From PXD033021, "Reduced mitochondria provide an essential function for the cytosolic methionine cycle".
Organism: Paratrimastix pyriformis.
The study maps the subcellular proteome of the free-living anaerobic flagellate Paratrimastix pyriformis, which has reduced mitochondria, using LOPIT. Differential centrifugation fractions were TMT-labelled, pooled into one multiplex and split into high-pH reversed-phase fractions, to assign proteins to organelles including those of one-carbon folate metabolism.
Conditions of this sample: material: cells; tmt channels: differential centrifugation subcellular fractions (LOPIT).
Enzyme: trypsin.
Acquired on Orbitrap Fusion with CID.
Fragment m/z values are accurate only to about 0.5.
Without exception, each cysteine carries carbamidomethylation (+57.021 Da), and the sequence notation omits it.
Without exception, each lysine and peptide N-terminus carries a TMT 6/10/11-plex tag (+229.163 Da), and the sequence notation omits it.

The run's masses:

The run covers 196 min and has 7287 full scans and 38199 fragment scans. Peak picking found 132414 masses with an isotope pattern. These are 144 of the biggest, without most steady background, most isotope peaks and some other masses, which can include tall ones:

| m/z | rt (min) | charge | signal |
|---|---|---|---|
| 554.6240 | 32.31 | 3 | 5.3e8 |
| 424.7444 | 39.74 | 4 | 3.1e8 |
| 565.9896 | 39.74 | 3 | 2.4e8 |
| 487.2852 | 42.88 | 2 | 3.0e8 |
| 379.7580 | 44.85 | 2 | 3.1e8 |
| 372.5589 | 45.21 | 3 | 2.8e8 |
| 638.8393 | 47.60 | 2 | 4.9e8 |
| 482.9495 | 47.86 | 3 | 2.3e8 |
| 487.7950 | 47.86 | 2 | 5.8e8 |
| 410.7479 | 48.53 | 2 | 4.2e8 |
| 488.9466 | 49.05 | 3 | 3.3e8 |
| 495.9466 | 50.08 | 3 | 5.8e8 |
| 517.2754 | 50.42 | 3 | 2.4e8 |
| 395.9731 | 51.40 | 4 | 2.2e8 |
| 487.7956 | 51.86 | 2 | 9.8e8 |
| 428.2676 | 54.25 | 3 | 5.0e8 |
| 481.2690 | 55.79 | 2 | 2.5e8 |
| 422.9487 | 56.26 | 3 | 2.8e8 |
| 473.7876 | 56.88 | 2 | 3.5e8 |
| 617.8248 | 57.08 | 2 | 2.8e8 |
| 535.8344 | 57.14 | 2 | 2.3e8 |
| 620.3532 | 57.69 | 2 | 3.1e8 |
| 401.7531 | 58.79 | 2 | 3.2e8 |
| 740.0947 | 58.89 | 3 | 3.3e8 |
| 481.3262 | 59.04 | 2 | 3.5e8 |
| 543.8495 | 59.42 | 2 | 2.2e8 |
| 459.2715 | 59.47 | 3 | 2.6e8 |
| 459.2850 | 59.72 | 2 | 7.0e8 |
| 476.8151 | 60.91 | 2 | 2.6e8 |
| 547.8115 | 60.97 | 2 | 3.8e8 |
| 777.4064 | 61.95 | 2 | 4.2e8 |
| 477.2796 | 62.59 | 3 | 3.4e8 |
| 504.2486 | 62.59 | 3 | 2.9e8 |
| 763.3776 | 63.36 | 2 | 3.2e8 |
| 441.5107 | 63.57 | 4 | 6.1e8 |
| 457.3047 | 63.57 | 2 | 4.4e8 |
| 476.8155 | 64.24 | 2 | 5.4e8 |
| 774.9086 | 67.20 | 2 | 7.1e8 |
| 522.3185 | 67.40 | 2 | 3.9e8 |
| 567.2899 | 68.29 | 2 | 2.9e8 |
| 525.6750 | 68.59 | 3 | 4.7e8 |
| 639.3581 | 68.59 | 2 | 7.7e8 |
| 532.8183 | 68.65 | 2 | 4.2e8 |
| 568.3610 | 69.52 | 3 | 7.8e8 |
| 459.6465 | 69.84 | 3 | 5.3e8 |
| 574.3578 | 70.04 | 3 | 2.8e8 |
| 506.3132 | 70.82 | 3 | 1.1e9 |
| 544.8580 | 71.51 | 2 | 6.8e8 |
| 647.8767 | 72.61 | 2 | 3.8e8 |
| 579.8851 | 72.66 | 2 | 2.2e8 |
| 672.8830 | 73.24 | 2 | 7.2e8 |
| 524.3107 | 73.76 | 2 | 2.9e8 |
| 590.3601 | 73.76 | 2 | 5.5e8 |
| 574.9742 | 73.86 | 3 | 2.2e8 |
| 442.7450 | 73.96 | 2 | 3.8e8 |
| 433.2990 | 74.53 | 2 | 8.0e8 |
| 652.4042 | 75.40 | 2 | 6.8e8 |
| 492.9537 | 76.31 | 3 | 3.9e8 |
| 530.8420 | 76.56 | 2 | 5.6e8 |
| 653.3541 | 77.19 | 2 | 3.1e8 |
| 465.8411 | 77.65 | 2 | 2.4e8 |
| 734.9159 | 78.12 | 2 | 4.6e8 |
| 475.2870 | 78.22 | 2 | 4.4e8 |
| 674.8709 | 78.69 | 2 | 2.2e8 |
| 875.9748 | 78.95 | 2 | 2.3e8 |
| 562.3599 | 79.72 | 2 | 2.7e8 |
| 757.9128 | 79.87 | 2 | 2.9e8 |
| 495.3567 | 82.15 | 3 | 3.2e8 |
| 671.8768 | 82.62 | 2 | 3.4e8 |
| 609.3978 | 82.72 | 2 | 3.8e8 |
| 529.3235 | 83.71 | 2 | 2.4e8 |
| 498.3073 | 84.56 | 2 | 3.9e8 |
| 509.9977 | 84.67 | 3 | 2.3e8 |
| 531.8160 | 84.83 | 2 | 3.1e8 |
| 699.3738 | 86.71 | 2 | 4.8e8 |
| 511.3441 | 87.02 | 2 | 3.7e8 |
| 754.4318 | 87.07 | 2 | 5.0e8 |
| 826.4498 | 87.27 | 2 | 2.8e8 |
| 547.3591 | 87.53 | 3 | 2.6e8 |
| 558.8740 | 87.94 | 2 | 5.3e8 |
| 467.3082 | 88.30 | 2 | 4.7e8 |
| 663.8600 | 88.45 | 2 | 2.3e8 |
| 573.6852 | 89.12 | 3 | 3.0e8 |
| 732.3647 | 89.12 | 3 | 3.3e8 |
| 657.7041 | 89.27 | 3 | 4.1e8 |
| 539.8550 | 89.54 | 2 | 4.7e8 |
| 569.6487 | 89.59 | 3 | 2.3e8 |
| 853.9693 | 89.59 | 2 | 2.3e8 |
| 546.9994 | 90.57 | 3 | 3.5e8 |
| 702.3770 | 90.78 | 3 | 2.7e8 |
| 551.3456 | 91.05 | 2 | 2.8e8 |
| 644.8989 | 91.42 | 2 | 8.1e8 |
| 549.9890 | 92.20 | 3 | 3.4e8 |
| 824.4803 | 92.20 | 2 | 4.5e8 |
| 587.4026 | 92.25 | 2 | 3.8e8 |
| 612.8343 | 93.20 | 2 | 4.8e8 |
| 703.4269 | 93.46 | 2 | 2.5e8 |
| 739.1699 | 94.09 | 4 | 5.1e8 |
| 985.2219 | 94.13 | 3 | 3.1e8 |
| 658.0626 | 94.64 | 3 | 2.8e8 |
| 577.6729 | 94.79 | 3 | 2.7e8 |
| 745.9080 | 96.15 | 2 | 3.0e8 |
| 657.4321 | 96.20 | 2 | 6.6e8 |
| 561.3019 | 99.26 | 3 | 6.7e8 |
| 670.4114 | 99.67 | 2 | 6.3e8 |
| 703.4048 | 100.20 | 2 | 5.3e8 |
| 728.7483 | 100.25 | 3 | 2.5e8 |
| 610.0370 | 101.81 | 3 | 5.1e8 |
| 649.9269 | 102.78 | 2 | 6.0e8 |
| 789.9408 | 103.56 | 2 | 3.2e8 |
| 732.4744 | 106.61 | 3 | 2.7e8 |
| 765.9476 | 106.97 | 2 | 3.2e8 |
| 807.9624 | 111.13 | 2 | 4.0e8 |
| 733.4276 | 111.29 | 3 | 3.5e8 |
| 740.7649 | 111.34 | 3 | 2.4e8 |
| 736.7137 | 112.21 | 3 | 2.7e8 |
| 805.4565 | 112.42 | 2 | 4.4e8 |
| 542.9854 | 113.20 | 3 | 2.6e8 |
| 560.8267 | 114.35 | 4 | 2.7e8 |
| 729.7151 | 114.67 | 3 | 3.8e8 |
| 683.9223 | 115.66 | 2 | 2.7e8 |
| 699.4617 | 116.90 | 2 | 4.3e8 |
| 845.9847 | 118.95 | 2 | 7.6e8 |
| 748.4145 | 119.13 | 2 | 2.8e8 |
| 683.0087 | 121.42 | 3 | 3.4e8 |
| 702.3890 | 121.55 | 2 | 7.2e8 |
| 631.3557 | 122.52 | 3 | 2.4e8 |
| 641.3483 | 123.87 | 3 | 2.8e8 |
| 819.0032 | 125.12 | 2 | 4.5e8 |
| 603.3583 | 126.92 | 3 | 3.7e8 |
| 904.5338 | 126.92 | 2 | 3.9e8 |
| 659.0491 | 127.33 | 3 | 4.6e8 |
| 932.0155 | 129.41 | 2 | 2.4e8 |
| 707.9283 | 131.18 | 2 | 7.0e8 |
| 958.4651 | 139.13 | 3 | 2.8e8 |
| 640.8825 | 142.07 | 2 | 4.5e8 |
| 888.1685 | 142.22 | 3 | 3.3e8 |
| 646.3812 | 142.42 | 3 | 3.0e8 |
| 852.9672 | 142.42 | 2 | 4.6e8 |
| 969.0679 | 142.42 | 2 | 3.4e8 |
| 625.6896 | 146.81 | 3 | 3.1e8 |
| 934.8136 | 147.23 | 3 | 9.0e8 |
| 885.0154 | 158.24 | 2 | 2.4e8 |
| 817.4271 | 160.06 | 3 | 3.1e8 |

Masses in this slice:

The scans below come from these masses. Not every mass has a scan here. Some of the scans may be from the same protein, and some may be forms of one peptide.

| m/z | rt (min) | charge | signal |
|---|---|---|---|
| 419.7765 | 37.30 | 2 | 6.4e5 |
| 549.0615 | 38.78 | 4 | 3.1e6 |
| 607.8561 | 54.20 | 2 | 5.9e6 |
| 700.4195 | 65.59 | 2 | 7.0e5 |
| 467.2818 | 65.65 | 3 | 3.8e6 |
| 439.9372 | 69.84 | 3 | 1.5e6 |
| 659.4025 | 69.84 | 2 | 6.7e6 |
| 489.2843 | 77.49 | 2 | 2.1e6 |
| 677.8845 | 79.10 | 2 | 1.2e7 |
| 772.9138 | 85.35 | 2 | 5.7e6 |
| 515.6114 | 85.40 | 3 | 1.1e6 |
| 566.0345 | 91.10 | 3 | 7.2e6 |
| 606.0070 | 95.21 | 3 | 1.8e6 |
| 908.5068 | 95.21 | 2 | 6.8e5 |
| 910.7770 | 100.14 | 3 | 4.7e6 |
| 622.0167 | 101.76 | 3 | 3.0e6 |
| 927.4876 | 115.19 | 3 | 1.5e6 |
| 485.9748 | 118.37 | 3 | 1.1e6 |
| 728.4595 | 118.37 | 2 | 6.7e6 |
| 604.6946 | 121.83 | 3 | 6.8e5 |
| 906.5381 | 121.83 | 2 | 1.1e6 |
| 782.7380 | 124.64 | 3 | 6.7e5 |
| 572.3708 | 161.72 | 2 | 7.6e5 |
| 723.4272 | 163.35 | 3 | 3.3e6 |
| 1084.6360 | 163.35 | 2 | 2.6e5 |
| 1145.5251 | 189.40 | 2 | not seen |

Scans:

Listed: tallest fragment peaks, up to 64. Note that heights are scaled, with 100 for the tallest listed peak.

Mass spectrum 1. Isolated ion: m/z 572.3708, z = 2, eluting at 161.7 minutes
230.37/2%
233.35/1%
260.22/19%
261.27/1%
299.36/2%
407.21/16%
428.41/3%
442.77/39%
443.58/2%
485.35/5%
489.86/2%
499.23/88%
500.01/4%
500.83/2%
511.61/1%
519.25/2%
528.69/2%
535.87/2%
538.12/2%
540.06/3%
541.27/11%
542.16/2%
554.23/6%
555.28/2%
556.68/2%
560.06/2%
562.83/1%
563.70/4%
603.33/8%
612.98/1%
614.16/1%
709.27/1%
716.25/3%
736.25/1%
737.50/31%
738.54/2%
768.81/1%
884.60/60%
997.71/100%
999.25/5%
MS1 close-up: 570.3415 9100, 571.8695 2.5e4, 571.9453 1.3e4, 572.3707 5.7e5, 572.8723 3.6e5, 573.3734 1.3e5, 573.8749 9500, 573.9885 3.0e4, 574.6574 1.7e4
Top hit: VVLPVFIQ [0.98]
Marked peaks:
260.22: y2
407.21: y3
603.33: y5
716.25: y6
428.41: b2
541.27: b3
737.50: b5
884.60: b6
997.71: b7
542.16: b3 M+1
738.54: b5 M+1

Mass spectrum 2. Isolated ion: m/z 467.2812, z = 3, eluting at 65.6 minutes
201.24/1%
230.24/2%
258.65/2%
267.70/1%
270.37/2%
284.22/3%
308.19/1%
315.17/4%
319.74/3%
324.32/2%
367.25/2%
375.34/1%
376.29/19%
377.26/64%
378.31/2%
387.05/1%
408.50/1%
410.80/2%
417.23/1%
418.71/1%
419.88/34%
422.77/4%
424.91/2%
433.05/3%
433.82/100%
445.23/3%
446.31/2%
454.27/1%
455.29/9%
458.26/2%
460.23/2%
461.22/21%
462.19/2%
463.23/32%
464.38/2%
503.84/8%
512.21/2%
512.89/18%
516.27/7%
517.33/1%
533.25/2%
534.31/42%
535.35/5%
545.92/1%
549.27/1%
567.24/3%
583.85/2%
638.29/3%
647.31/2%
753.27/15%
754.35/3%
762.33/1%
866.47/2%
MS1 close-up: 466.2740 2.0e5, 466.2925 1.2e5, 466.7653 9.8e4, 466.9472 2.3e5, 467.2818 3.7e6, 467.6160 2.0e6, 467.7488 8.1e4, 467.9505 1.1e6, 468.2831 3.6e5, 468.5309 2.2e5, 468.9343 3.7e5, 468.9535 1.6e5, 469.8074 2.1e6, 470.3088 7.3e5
Top hit: HSLADIASK [0.99]
Marked peaks:
376.29: y1
463.23: y2
534.31: y3
647.31: y4
567.24: b3
284.22: b3++
638.29: b4
319.74: b4++
753.27: b5
377.26: b5++
433.82: b6++
512.89: b8++
445.23: y2-H2O
516.27: y3-H2O
315.17: y4-H2O++
503.84: b8-H2O++
461.22: p-H2O+++
464.38: y2 M+1
517.33: y3-H2O M+1
535.35: y3 M+1
754.35: b5 M+1

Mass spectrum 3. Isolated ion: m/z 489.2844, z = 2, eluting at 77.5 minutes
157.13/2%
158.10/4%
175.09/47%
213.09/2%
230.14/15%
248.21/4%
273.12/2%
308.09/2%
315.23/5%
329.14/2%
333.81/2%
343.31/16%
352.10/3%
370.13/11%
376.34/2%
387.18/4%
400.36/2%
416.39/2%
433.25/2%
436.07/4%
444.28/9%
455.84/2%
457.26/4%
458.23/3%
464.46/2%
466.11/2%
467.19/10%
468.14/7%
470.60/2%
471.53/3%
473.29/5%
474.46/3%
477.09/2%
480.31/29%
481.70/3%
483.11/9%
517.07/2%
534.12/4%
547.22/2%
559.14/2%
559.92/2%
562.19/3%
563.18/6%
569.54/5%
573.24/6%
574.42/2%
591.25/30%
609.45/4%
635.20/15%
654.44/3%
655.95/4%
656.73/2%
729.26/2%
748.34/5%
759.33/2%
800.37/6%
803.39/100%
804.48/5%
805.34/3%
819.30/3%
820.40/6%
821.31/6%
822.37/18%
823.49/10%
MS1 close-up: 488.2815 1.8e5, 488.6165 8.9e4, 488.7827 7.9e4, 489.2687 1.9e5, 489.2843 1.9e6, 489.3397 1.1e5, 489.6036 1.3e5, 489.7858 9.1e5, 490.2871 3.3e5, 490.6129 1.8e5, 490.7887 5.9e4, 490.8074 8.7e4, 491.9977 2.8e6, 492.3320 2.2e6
Top hit: none found

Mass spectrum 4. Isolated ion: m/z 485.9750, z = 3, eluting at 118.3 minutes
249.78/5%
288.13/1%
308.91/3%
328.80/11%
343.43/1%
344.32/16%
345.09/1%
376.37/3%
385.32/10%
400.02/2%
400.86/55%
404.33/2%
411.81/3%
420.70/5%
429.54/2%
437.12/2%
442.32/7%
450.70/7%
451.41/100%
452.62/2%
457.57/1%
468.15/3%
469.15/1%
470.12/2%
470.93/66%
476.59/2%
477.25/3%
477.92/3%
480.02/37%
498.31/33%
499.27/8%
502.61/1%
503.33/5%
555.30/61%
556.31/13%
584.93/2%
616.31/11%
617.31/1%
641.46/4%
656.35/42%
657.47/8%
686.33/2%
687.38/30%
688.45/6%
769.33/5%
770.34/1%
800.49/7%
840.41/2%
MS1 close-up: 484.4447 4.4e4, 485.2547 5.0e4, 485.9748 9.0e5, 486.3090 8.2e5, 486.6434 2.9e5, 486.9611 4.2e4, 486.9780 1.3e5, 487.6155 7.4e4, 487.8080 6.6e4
Top hit: SSVLAITGPLIR [0.99]
Marked peaks:
498.31: y4
249.78: y4++
555.30: y5
656.35: y6
328.80: y6++
769.33: y7
385.32: y7++
840.41: y8
420.70: y8++
477.25: y9++
503.33: b3
616.31: b4
687.38: b5
344.32: b5++
800.49: b6
400.86: b6++
451.41: b7++
641.46: b11++
411.81: y8-H2O++
442.32: b7-H2O++
470.93: b8-H2O++
499.27: y4 M+1
556.31: y5 M+1
617.31: b4 M+1
657.47: y6 M+1
688.45: b5 M+1
770.34: y7 M+1

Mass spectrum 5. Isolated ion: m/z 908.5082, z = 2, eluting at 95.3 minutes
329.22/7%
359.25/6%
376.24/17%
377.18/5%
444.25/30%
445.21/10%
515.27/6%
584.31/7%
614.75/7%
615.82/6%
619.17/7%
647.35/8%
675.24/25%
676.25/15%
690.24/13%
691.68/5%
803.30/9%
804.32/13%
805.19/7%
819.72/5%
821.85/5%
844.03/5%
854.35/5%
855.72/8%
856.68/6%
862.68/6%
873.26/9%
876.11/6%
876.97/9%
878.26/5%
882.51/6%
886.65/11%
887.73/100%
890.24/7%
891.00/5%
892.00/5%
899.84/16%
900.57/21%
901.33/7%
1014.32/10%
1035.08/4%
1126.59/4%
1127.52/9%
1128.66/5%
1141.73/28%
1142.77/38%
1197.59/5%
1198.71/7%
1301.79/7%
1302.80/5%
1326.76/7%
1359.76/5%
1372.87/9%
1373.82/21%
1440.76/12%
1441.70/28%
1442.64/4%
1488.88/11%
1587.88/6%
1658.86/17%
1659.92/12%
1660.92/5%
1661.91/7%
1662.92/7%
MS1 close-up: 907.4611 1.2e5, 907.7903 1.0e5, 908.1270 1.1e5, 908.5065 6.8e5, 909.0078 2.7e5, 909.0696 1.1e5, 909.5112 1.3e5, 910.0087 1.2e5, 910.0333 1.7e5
Top hit: VDACPGAIIAQDK [0.99]
Marked peaks:
376.24: y1
619.17: y3
690.24: y4
803.30: y5
1141.73: y9
1301.79: y10
1372.87: y11
329.22: b1
444.25: b2
515.27: b3
675.24: b4
900.57: b7
1126.59: b9
1197.59: b10
1440.76: b12
359.25: y1-NH3
882.51: b7-H2O
647.35: a4
377.18: y1 M+1
445.21: b2 M+1
1302.80: y10 M+1

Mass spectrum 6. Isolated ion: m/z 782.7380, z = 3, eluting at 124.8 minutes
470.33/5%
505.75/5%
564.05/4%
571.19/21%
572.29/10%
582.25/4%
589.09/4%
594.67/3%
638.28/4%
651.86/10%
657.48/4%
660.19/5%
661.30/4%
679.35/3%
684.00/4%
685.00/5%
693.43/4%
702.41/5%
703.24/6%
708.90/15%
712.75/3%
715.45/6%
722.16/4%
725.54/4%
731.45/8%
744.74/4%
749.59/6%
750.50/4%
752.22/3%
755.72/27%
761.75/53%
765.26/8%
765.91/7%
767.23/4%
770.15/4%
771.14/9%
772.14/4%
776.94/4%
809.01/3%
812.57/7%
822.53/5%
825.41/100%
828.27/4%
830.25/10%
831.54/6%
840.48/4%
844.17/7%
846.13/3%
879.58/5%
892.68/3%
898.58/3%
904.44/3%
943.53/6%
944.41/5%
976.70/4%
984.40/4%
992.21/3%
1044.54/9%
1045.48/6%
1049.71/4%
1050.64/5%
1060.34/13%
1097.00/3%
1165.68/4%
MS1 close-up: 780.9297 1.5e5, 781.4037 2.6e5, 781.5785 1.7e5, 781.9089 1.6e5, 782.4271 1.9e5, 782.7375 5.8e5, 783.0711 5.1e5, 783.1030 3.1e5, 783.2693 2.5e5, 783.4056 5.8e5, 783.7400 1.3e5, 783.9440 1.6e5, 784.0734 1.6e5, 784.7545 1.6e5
Top hit: M[Oxidation]ILADDNFHTIVAAVEEGR [0.90]
Marked peaks:
660.19: y6
731.45: y7
830.25: y8
943.53: y9
1044.54: y10
904.44: b6
1165.68: b8
651.86: b9++
571.19: y5-H2O
572.29: y5-H2O M+1
1045.48: y10 M+1

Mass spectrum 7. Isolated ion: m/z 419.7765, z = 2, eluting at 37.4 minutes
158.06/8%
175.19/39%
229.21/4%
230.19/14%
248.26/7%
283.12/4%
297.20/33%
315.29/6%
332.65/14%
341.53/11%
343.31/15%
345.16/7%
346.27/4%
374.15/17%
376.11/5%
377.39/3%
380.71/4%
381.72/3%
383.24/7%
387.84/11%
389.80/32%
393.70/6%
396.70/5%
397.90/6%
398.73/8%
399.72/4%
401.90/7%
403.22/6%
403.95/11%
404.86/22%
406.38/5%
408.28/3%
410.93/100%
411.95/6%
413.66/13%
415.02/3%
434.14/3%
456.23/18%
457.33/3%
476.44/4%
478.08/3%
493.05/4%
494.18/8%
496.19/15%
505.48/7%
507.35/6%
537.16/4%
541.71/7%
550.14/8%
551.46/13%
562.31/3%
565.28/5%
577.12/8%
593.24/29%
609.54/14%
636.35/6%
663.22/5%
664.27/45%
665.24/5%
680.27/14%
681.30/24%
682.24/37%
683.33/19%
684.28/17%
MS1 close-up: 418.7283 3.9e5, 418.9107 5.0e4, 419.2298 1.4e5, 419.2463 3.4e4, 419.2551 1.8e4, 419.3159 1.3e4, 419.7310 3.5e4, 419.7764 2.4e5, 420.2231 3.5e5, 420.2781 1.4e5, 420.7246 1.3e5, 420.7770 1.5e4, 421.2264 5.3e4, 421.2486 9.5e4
Top hit: no confident match

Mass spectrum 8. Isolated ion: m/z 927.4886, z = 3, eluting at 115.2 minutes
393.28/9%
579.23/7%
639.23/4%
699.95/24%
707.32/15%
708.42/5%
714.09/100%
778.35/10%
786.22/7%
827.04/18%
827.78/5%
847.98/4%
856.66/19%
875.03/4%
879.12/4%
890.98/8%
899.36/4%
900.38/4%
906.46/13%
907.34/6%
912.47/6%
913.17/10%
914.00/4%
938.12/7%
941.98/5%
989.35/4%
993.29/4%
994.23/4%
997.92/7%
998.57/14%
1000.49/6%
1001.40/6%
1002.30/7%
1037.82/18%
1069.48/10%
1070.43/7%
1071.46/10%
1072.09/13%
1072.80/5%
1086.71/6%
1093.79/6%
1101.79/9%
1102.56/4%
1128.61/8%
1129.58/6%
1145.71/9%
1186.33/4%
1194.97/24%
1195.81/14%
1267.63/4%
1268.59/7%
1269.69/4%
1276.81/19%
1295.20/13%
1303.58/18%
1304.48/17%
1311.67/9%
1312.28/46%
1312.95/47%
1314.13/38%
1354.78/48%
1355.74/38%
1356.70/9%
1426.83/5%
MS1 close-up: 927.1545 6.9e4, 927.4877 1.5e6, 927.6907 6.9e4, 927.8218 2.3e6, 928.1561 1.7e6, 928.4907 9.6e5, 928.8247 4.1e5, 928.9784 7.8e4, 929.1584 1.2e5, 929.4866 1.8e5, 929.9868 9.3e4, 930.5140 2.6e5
Top hit: YWQAQYKPEQTLFFTSER [0.99]
Marked peaks:
639.23: y5
786.22: y6
899.36: y7
1000.49: y8
1128.61: y9
1354.78: y11
856.66: y12++
938.12: y13++
1037.82: y15++
1101.79: y16++
1194.97: y17++
393.28: b1
579.23: b2
707.32: b3
778.35: b4
906.46: b5
1069.48: b6
1426.83: b7
714.09: b7++
827.04: b9++
890.98: b10++
997.92: b12++
1071.46: b13++
1303.58: b17++
708.42: b3 M+1
907.34: b5 M+1
1070.43: b6 M+1
1129.58: y9 M+1
1355.74: y11 M+1

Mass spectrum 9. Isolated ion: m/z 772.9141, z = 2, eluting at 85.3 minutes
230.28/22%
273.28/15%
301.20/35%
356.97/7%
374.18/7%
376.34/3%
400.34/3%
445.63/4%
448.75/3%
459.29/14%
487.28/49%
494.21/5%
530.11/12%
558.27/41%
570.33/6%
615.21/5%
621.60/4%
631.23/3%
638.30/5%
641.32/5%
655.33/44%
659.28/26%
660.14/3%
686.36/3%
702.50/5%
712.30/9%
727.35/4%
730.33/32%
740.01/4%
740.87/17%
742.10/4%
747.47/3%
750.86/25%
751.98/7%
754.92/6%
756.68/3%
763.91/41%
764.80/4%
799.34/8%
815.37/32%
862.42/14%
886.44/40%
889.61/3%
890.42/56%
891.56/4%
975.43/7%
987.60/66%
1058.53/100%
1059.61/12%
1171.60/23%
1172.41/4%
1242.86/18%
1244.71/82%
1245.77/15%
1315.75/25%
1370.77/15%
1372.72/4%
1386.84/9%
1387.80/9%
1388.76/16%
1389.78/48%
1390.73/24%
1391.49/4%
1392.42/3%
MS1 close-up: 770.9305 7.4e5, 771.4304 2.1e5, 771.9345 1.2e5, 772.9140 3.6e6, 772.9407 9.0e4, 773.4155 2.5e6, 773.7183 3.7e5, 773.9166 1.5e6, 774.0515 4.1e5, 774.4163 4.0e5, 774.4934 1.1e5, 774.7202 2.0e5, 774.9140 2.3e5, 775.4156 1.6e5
Top hit: AWATACPALAQR [0.99]
Marked peaks:
374.18: y3
655.33: y6
815.37: y7
886.44: y8
987.60: y9
494.21: y9++
1058.53: y10
530.11: y10++
1244.71: y11
301.20: b1
659.28: b4
730.33: b5
890.42: b6
1171.60: b9
1370.77: b11
638.30: y6-NH3
641.32: b4-H2O
712.30: b5-H2O
273.28: a1
459.29: a2
702.50: a5
862.42: a6
487.28: y4 or b2
558.27: b3 or y5
763.91: p-H2O++
660.14: b4 M+1
891.56: b6 M+1
1059.61: y10 M+1
1172.41: b9 M+1
1245.77: y11 M+1

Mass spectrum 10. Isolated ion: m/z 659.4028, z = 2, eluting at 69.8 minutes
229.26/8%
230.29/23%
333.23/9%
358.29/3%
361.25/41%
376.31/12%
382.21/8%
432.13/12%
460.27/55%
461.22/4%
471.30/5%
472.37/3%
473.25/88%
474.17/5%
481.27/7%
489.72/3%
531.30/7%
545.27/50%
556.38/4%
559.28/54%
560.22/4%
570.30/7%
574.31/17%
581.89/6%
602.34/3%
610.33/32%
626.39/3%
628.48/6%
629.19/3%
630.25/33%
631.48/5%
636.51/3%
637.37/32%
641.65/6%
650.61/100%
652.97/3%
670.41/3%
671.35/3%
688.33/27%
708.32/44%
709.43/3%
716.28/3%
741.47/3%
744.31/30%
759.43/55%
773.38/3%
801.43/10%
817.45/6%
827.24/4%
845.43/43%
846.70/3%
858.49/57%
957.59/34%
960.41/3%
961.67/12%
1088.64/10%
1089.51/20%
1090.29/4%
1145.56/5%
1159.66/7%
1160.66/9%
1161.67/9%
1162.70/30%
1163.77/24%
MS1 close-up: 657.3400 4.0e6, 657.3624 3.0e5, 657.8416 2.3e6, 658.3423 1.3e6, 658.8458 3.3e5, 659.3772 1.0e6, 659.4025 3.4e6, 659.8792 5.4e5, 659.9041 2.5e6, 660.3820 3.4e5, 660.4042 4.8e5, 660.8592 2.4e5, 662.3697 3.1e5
Top hit: MVVANTPK [0.99]
Marked peaks:
376.31: y1
473.25: y2
574.31: y3
688.33: y4
759.43: y5
858.49: y6
957.59: y7
361.25: b1
460.27: b2
559.28: b3
630.25: b4
744.31: b5
845.43: b6
358.29: y1-H2O
556.38: y3-H2O
670.41: y4-H2O
671.35: y4-NH3
741.47: y5-H2O
333.23: a1
432.13: a2
531.30: a3
602.34: a4
817.45: a6
650.61: p-H2O++
461.22: b2 M+1
474.17: y2 M+1
560.22: b3 M+1

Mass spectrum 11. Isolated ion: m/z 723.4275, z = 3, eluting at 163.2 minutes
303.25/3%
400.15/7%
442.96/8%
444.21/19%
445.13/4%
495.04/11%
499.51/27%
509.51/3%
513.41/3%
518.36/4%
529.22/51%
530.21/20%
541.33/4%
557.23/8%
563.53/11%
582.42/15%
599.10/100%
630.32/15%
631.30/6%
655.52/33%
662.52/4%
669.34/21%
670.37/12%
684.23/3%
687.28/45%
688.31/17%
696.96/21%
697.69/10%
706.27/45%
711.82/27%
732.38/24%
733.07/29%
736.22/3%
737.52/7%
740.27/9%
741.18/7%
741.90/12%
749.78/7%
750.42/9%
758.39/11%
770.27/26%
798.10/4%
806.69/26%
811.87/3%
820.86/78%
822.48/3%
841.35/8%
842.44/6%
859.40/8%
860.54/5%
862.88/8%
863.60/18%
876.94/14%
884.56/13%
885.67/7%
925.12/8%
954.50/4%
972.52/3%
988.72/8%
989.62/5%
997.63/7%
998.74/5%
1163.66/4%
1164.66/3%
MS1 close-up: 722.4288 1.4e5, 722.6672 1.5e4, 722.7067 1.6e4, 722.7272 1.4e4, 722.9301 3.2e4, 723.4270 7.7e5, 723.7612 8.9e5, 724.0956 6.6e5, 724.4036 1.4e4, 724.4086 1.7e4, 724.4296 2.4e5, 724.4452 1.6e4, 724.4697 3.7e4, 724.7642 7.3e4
Relative to scan 1, this peptide measures about 1024.53 Da heavier. Recurring here: scan 1's b3, b5 and b6.
Top hit: VVLPVFIQALTAGTPEQR [0.99]
Marked peaks:
303.25: y2
529.22: y4
630.32: y5
687.28: y6
758.39: y7
859.40: y8
972.52: y9
541.33: b3
737.52: b5
884.56: b6
442.96: b6++
499.51: b7++
563.53: b8++
599.10: b9++
655.52: b10++
706.27: b11++
741.90: b12++
770.27: b13++
820.86: b14++
669.34: y6-H2O
740.27: y7-H2O
841.35: y8-H2O
954.50: y9-H2O
696.96: b11-H2O++
732.38: b12-H2O++
988.72: b17-H2O++
530.21: y4 M+1
631.30: y5 M+1
688.31: y6 M+1
860.54: y8 M+1
885.67: b6 M+1

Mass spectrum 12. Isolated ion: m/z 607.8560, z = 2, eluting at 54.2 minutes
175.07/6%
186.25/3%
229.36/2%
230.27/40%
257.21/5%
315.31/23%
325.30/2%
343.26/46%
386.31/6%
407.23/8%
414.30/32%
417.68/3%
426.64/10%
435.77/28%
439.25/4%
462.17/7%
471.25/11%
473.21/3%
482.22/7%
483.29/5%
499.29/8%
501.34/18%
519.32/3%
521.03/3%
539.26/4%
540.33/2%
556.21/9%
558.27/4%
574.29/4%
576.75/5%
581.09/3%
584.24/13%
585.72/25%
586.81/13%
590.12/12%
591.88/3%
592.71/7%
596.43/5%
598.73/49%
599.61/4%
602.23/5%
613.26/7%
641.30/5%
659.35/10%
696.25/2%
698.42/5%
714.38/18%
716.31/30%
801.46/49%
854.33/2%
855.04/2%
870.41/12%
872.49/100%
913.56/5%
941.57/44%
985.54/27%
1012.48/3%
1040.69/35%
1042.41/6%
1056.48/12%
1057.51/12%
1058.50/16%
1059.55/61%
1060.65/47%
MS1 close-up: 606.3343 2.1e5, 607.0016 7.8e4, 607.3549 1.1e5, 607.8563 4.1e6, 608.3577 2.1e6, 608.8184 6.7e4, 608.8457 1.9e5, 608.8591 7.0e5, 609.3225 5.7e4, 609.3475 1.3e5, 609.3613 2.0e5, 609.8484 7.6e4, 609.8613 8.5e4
Top hit: LASTGGPGAVR [0.99]
Marked peaks:
175.07: y1
499.29: y5
556.21: y6
613.26: y7
714.38: y8
801.46: y9
872.49: y10
343.26: b1
414.30: b2
501.34: b3
602.23: b4
659.35: b5
716.31: b6
870.41: b8
941.57: b9
1040.69: b10
257.21: y2-NH3
482.22: y5-NH3
539.26: y6-NH3
584.24: b4-H2O
641.30: b5-H2O
698.42: b6-H2O
315.31: a1
386.31: a2
574.29: a4
913.56: a9
598.73: p-H2O++

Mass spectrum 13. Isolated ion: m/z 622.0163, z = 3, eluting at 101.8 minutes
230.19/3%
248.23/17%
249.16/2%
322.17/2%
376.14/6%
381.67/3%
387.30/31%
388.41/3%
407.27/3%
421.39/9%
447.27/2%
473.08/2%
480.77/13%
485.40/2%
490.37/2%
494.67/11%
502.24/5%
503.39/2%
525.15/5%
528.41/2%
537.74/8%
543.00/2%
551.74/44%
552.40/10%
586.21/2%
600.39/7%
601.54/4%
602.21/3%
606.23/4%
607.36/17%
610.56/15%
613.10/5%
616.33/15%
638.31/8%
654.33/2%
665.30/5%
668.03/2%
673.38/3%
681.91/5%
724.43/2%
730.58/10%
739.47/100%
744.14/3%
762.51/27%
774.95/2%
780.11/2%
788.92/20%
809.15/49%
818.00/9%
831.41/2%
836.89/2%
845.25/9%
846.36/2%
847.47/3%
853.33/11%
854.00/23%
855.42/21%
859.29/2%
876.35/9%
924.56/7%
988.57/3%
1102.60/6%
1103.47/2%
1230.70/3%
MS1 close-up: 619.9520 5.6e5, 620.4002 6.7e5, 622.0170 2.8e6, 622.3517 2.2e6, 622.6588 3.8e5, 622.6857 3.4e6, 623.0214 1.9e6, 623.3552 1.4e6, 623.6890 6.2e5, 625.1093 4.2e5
Top hit: TYGNPASVKTDPR [0.15]; or DQAGRLFEEAAAK [0.10]
Marked peaks, assuming the first:
387.30: y3
1102.60: y8
551.74: y8++
600.39: y9++
665.30: b4
762.51: b5
739.47: b10++
730.58: b10-H2O++
616.33: p-H2O+++
388.41: y3 M+1
1103.47: y8 M+1

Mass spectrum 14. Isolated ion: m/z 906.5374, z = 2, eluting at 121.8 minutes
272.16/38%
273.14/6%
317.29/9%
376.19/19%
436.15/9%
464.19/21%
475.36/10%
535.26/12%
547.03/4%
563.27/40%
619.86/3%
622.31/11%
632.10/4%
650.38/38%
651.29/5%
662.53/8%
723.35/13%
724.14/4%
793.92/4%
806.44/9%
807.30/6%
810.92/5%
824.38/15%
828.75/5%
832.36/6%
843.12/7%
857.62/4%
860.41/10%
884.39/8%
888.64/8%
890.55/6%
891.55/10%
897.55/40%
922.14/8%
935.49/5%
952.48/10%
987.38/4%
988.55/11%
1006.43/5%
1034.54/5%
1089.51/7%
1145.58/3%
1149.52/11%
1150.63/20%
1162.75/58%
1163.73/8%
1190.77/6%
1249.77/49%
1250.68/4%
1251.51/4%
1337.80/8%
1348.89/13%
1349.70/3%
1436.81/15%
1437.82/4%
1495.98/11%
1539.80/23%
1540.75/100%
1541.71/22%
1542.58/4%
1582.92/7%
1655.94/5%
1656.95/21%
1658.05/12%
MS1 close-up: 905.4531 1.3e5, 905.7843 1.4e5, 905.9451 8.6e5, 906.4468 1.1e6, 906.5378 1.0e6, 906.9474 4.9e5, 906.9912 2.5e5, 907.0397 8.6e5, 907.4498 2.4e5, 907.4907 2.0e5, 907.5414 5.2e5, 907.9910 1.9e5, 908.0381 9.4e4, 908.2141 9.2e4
Top hit: SFVSPLQTTFVK [0.99]
Marked peaks:
376.19: y1
475.36: y2
622.31: y3
723.35: y4
824.38: y5
952.48: y6
1162.75: y8
1249.77: y9
1348.89: y10
1495.98: y11
317.29: b1
464.19: b2
563.27: b3
650.38: b4
860.41: b6
988.55: b7
1089.51: b8
1190.77: b9
1337.80: b10
1436.81: b11
806.44: y5-H2O
935.49: y6-NH3
1145.58: y8-NH3
436.15: a2
535.26: a3
897.55: p-H2O++
651.29: b4 M+1
807.30: y5-H2O M+1
1163.73: y8 M+1
1250.68: y9 M+1
1349.70: y10 M+1
1437.82: b11 M+1

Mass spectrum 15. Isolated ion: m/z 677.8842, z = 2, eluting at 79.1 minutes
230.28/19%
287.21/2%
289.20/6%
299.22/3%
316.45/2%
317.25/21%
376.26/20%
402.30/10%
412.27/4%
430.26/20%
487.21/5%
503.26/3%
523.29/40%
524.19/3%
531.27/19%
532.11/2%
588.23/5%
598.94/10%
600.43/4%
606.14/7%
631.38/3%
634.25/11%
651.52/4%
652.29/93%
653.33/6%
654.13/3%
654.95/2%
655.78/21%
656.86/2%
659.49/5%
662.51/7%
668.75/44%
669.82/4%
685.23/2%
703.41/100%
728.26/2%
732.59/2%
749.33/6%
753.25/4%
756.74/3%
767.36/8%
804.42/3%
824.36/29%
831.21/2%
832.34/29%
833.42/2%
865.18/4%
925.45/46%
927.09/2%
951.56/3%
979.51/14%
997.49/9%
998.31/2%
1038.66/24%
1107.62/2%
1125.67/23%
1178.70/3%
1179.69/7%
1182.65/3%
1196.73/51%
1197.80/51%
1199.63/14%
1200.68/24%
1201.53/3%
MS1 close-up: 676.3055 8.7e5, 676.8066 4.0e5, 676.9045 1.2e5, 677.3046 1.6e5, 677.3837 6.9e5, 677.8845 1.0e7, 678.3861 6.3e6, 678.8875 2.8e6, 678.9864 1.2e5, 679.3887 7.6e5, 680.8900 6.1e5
Top hit: SITGDEFK [0.99]
Marked peaks:
376.26: y1
523.29: y2
652.29: y3
767.36: y4
824.36: y5
925.45: y6
1038.66: y7
317.25: b1
430.26: b2
531.27: b3
588.23: b4
703.41: b5
832.34: b6
979.51: b7
634.25: y3-H2O
749.33: y4-H2O
412.27: b2-H2O
289.20: a1
402.30: a2
503.26: a3
804.42: a6
951.56: a7
668.75: p-H2O++
524.19: y2 M+1
532.11: b3 M+1
653.33: y3 M+1
833.42: b6 M+1

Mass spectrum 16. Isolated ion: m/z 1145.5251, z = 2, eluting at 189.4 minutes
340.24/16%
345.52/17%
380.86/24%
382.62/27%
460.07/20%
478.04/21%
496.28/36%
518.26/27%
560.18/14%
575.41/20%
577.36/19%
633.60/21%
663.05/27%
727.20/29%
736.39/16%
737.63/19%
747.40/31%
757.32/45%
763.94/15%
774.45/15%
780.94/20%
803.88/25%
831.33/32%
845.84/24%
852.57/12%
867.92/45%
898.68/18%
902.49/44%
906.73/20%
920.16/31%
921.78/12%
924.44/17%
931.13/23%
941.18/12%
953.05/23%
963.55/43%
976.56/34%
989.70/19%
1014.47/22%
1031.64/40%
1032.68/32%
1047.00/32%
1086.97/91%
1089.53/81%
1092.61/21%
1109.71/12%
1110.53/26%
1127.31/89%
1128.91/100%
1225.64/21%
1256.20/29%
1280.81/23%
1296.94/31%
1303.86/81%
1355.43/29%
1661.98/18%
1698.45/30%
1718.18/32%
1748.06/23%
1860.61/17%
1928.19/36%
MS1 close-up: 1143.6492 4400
Top hit: unidentified

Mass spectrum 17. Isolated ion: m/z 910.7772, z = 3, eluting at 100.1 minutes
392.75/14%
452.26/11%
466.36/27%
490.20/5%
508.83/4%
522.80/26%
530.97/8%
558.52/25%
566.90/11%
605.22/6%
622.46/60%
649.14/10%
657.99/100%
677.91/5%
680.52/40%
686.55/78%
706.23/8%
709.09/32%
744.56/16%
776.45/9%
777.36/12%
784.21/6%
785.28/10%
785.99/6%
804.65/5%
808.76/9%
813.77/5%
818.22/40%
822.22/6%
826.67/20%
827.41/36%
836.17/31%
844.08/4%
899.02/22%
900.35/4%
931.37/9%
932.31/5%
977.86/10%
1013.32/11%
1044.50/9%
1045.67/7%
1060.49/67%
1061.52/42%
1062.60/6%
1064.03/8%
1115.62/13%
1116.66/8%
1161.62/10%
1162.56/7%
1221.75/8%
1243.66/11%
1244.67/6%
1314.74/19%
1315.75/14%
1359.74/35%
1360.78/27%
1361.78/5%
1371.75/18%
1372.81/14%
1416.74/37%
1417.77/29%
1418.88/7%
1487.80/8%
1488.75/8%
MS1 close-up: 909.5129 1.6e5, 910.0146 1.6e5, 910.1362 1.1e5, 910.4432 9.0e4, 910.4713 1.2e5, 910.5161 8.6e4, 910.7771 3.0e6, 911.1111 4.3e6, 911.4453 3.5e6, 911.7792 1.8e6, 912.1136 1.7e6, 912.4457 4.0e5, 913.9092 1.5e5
Top hit: HCGEAFLAQAGPTTPWATDTVDR [0.99]
Marked peaks:
490.20: y4
605.22: y5
777.36: y7
1060.49: y9
530.97: y9++
1161.62: y10
1359.74: y12
680.52: y12++
1416.74: y13
709.09: y13++
1487.80: y14
744.56: y14++
808.76: y15++
844.08: y16++
392.75: b5++
931.37: b6
466.36: b6++
1044.50: b7
522.80: b7++
1115.62: b8
558.52: b8++
1243.66: b9
622.46: b9++
1314.74: b10
657.99: b10++
1371.75: b11
686.55: b11++
785.28: b13++
836.17: b14++
977.86: b16++
1013.32: b17++
776.45: b13-H2O++
932.31: b6 M+1
1045.67: b7 M+1
1061.52: y9 M+1
1116.66: b8 M+1
1162.56: y10 M+1
1315.75: b10 M+1
1360.78: y12 M+1
1372.81: b11 M+1
1417.77: y13 M+1
1488.75: y14 M+1

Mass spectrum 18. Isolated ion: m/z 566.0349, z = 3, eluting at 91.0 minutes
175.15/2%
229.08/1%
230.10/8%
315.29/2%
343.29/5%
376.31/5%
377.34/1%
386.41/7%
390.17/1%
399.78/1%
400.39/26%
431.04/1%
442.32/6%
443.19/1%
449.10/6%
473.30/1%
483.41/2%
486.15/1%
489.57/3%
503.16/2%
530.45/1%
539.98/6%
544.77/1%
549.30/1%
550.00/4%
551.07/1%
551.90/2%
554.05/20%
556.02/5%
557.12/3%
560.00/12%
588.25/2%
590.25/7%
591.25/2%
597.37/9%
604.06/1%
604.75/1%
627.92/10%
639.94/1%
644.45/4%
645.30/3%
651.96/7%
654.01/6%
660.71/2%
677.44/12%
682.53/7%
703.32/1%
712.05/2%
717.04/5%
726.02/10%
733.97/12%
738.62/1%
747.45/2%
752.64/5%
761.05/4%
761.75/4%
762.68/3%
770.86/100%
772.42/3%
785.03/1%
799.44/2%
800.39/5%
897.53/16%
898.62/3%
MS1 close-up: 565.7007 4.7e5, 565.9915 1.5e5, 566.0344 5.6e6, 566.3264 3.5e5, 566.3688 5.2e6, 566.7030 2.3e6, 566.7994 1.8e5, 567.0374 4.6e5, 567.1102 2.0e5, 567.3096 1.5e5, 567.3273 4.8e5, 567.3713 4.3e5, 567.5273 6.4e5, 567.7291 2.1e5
Top hit: LVKPPISLGSAR [0.99]
Marked peaks:
175.15: y1
590.25: y6
800.39: y8
897.53: y9
627.92: y10++
677.44: y11++
343.29: b1
442.32: b2
799.44: b3
400.39: b3++
554.05: b6++
597.37: b7++
654.01: b8++
682.53: b9++
726.02: b10++
315.29: a1
560.00: p-H2O+++
443.19: b2 M+1
591.25: y6 M+1
898.62: y9 M+1

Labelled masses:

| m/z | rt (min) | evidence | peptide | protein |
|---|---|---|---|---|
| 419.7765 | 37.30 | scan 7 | no label | - |
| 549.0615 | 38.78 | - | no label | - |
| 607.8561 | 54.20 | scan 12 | LASTGGPGAVR | Stalled ribosome sensor GCN1-like HEAT repeats region domain-containing protein (A0ABQ8UUW6) |
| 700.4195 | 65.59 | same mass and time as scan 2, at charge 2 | HSLADIASK | Stalled ribosome sensor GCN1-like HEAT repeats region domain-containing protein (A0ABQ8UUW6) |
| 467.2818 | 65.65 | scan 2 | HSLADIASK | Stalled ribosome sensor GCN1-like HEAT repeats region domain-containing protein (A0ABQ8UUW6) |
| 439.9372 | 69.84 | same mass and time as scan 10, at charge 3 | MVVANTPK | Stalled ribosome sensor GCN1-like HEAT repeats region domain-containing protein (A0ABQ8UUW6) |
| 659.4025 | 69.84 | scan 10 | MVVANTPK | Stalled ribosome sensor GCN1-like HEAT repeats region domain-containing protein (A0ABQ8UUW6) |
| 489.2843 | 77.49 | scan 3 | no label | - |
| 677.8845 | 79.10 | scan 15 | SITGDEFK | Ion-transporting P-type ATPase (A0ABQ8UTK7) |
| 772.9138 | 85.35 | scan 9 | AWATACPALAQR | Stalled ribosome sensor GCN1-like HEAT repeats region domain-containing protein (A0ABQ8UUW6) |
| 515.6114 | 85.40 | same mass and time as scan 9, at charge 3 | AWATACPALAQR | Stalled ribosome sensor GCN1-like HEAT repeats region domain-containing protein (A0ABQ8UUW6) |
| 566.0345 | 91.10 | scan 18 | LVKPPISLGSAR | Stalled ribosome sensor GCN1-like HEAT repeats region domain-containing protein (A0ABQ8UUW6) |
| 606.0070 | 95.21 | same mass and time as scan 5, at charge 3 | VDACPGAIIAQDK | Ion-transporting P-type ATPase (A0ABQ8UTK7) |
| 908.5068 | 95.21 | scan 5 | VDACPGAIIAQDK | Ion-transporting P-type ATPase (A0ABQ8UTK7) |
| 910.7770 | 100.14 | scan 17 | HCGEAFLAQAGPTTPWATDTVDR | Stalled ribosome sensor GCN1-like HEAT repeats region domain-containing protein (A0ABQ8UUW6) |
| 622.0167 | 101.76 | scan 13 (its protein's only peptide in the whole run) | TYGNPASVKTDPR (only a guess) | Uncharacterized protein (A0ABQ8UM69), if the peptide is right (rests on one peptide) |
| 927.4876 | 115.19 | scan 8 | YWQAQYKPEQTLFFTSER | Ion-transporting P-type ATPase (A0ABQ8UTK7) |
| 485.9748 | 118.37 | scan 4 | SSVLAITGPLIR | Stalled ribosome sensor GCN1-like HEAT repeats region domain-containing protein (A0ABQ8UUW6) |
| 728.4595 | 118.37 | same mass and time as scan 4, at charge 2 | SSVLAITGPLIR | Stalled ribosome sensor GCN1-like HEAT repeats region domain-containing protein (A0ABQ8UUW6) |
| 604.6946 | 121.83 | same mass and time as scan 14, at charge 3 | SFVSPLQTTFVK | Stalled ribosome sensor GCN1-like HEAT repeats region domain-containing protein (A0ABQ8UUW6) |
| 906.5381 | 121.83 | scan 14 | SFVSPLQTTFVK | Stalled ribosome sensor GCN1-like HEAT repeats region domain-containing protein (A0ABQ8UUW6) |
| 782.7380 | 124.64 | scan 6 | M[Oxidation]ILADDNFHTIVAAVEEGR | Ion-transporting P-type ATPase (A0ABQ8UTK7) |
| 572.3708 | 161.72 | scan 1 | VVLPVFIQ | Stalled ribosome sensor GCN1-like HEAT repeats region domain-containing protein (A0ABQ8UUW6) |
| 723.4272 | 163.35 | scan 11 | VVLPVFIQALTAGTPEQR | Stalled ribosome sensor GCN1-like HEAT repeats region domain-containing protein (A0ABQ8UUW6) |
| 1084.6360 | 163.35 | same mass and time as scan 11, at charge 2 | VVLPVFIQALTAGTPEQR | Stalled ribosome sensor GCN1-like HEAT repeats region domain-containing protein (A0ABQ8UUW6) |
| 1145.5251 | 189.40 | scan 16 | no label | - |

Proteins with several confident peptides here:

- Scans 1, 2, 4, 9, 10, 11, 12, 14, 17 and 18: 10 peptides of Stalled ribosome sensor GCN1-like HEAT repeats region domain-containing protein (PAPYR_2126, A0ABQ8UUW6). These scans cover residues 217-224, 254-262, 389-400, 576-593, 614-625, 656-667, 818-828, 903-925 and 951-962 of its 1049 residues.
- Scans 5, 6, 8 and 15: 4 peptides of Ion-transporting P-type ATPase (PAPYR_1106, A0ABQ8UTK7). These scans cover residues 195-207, 484-501, 750-757 and 832-850 of its 1098 residues.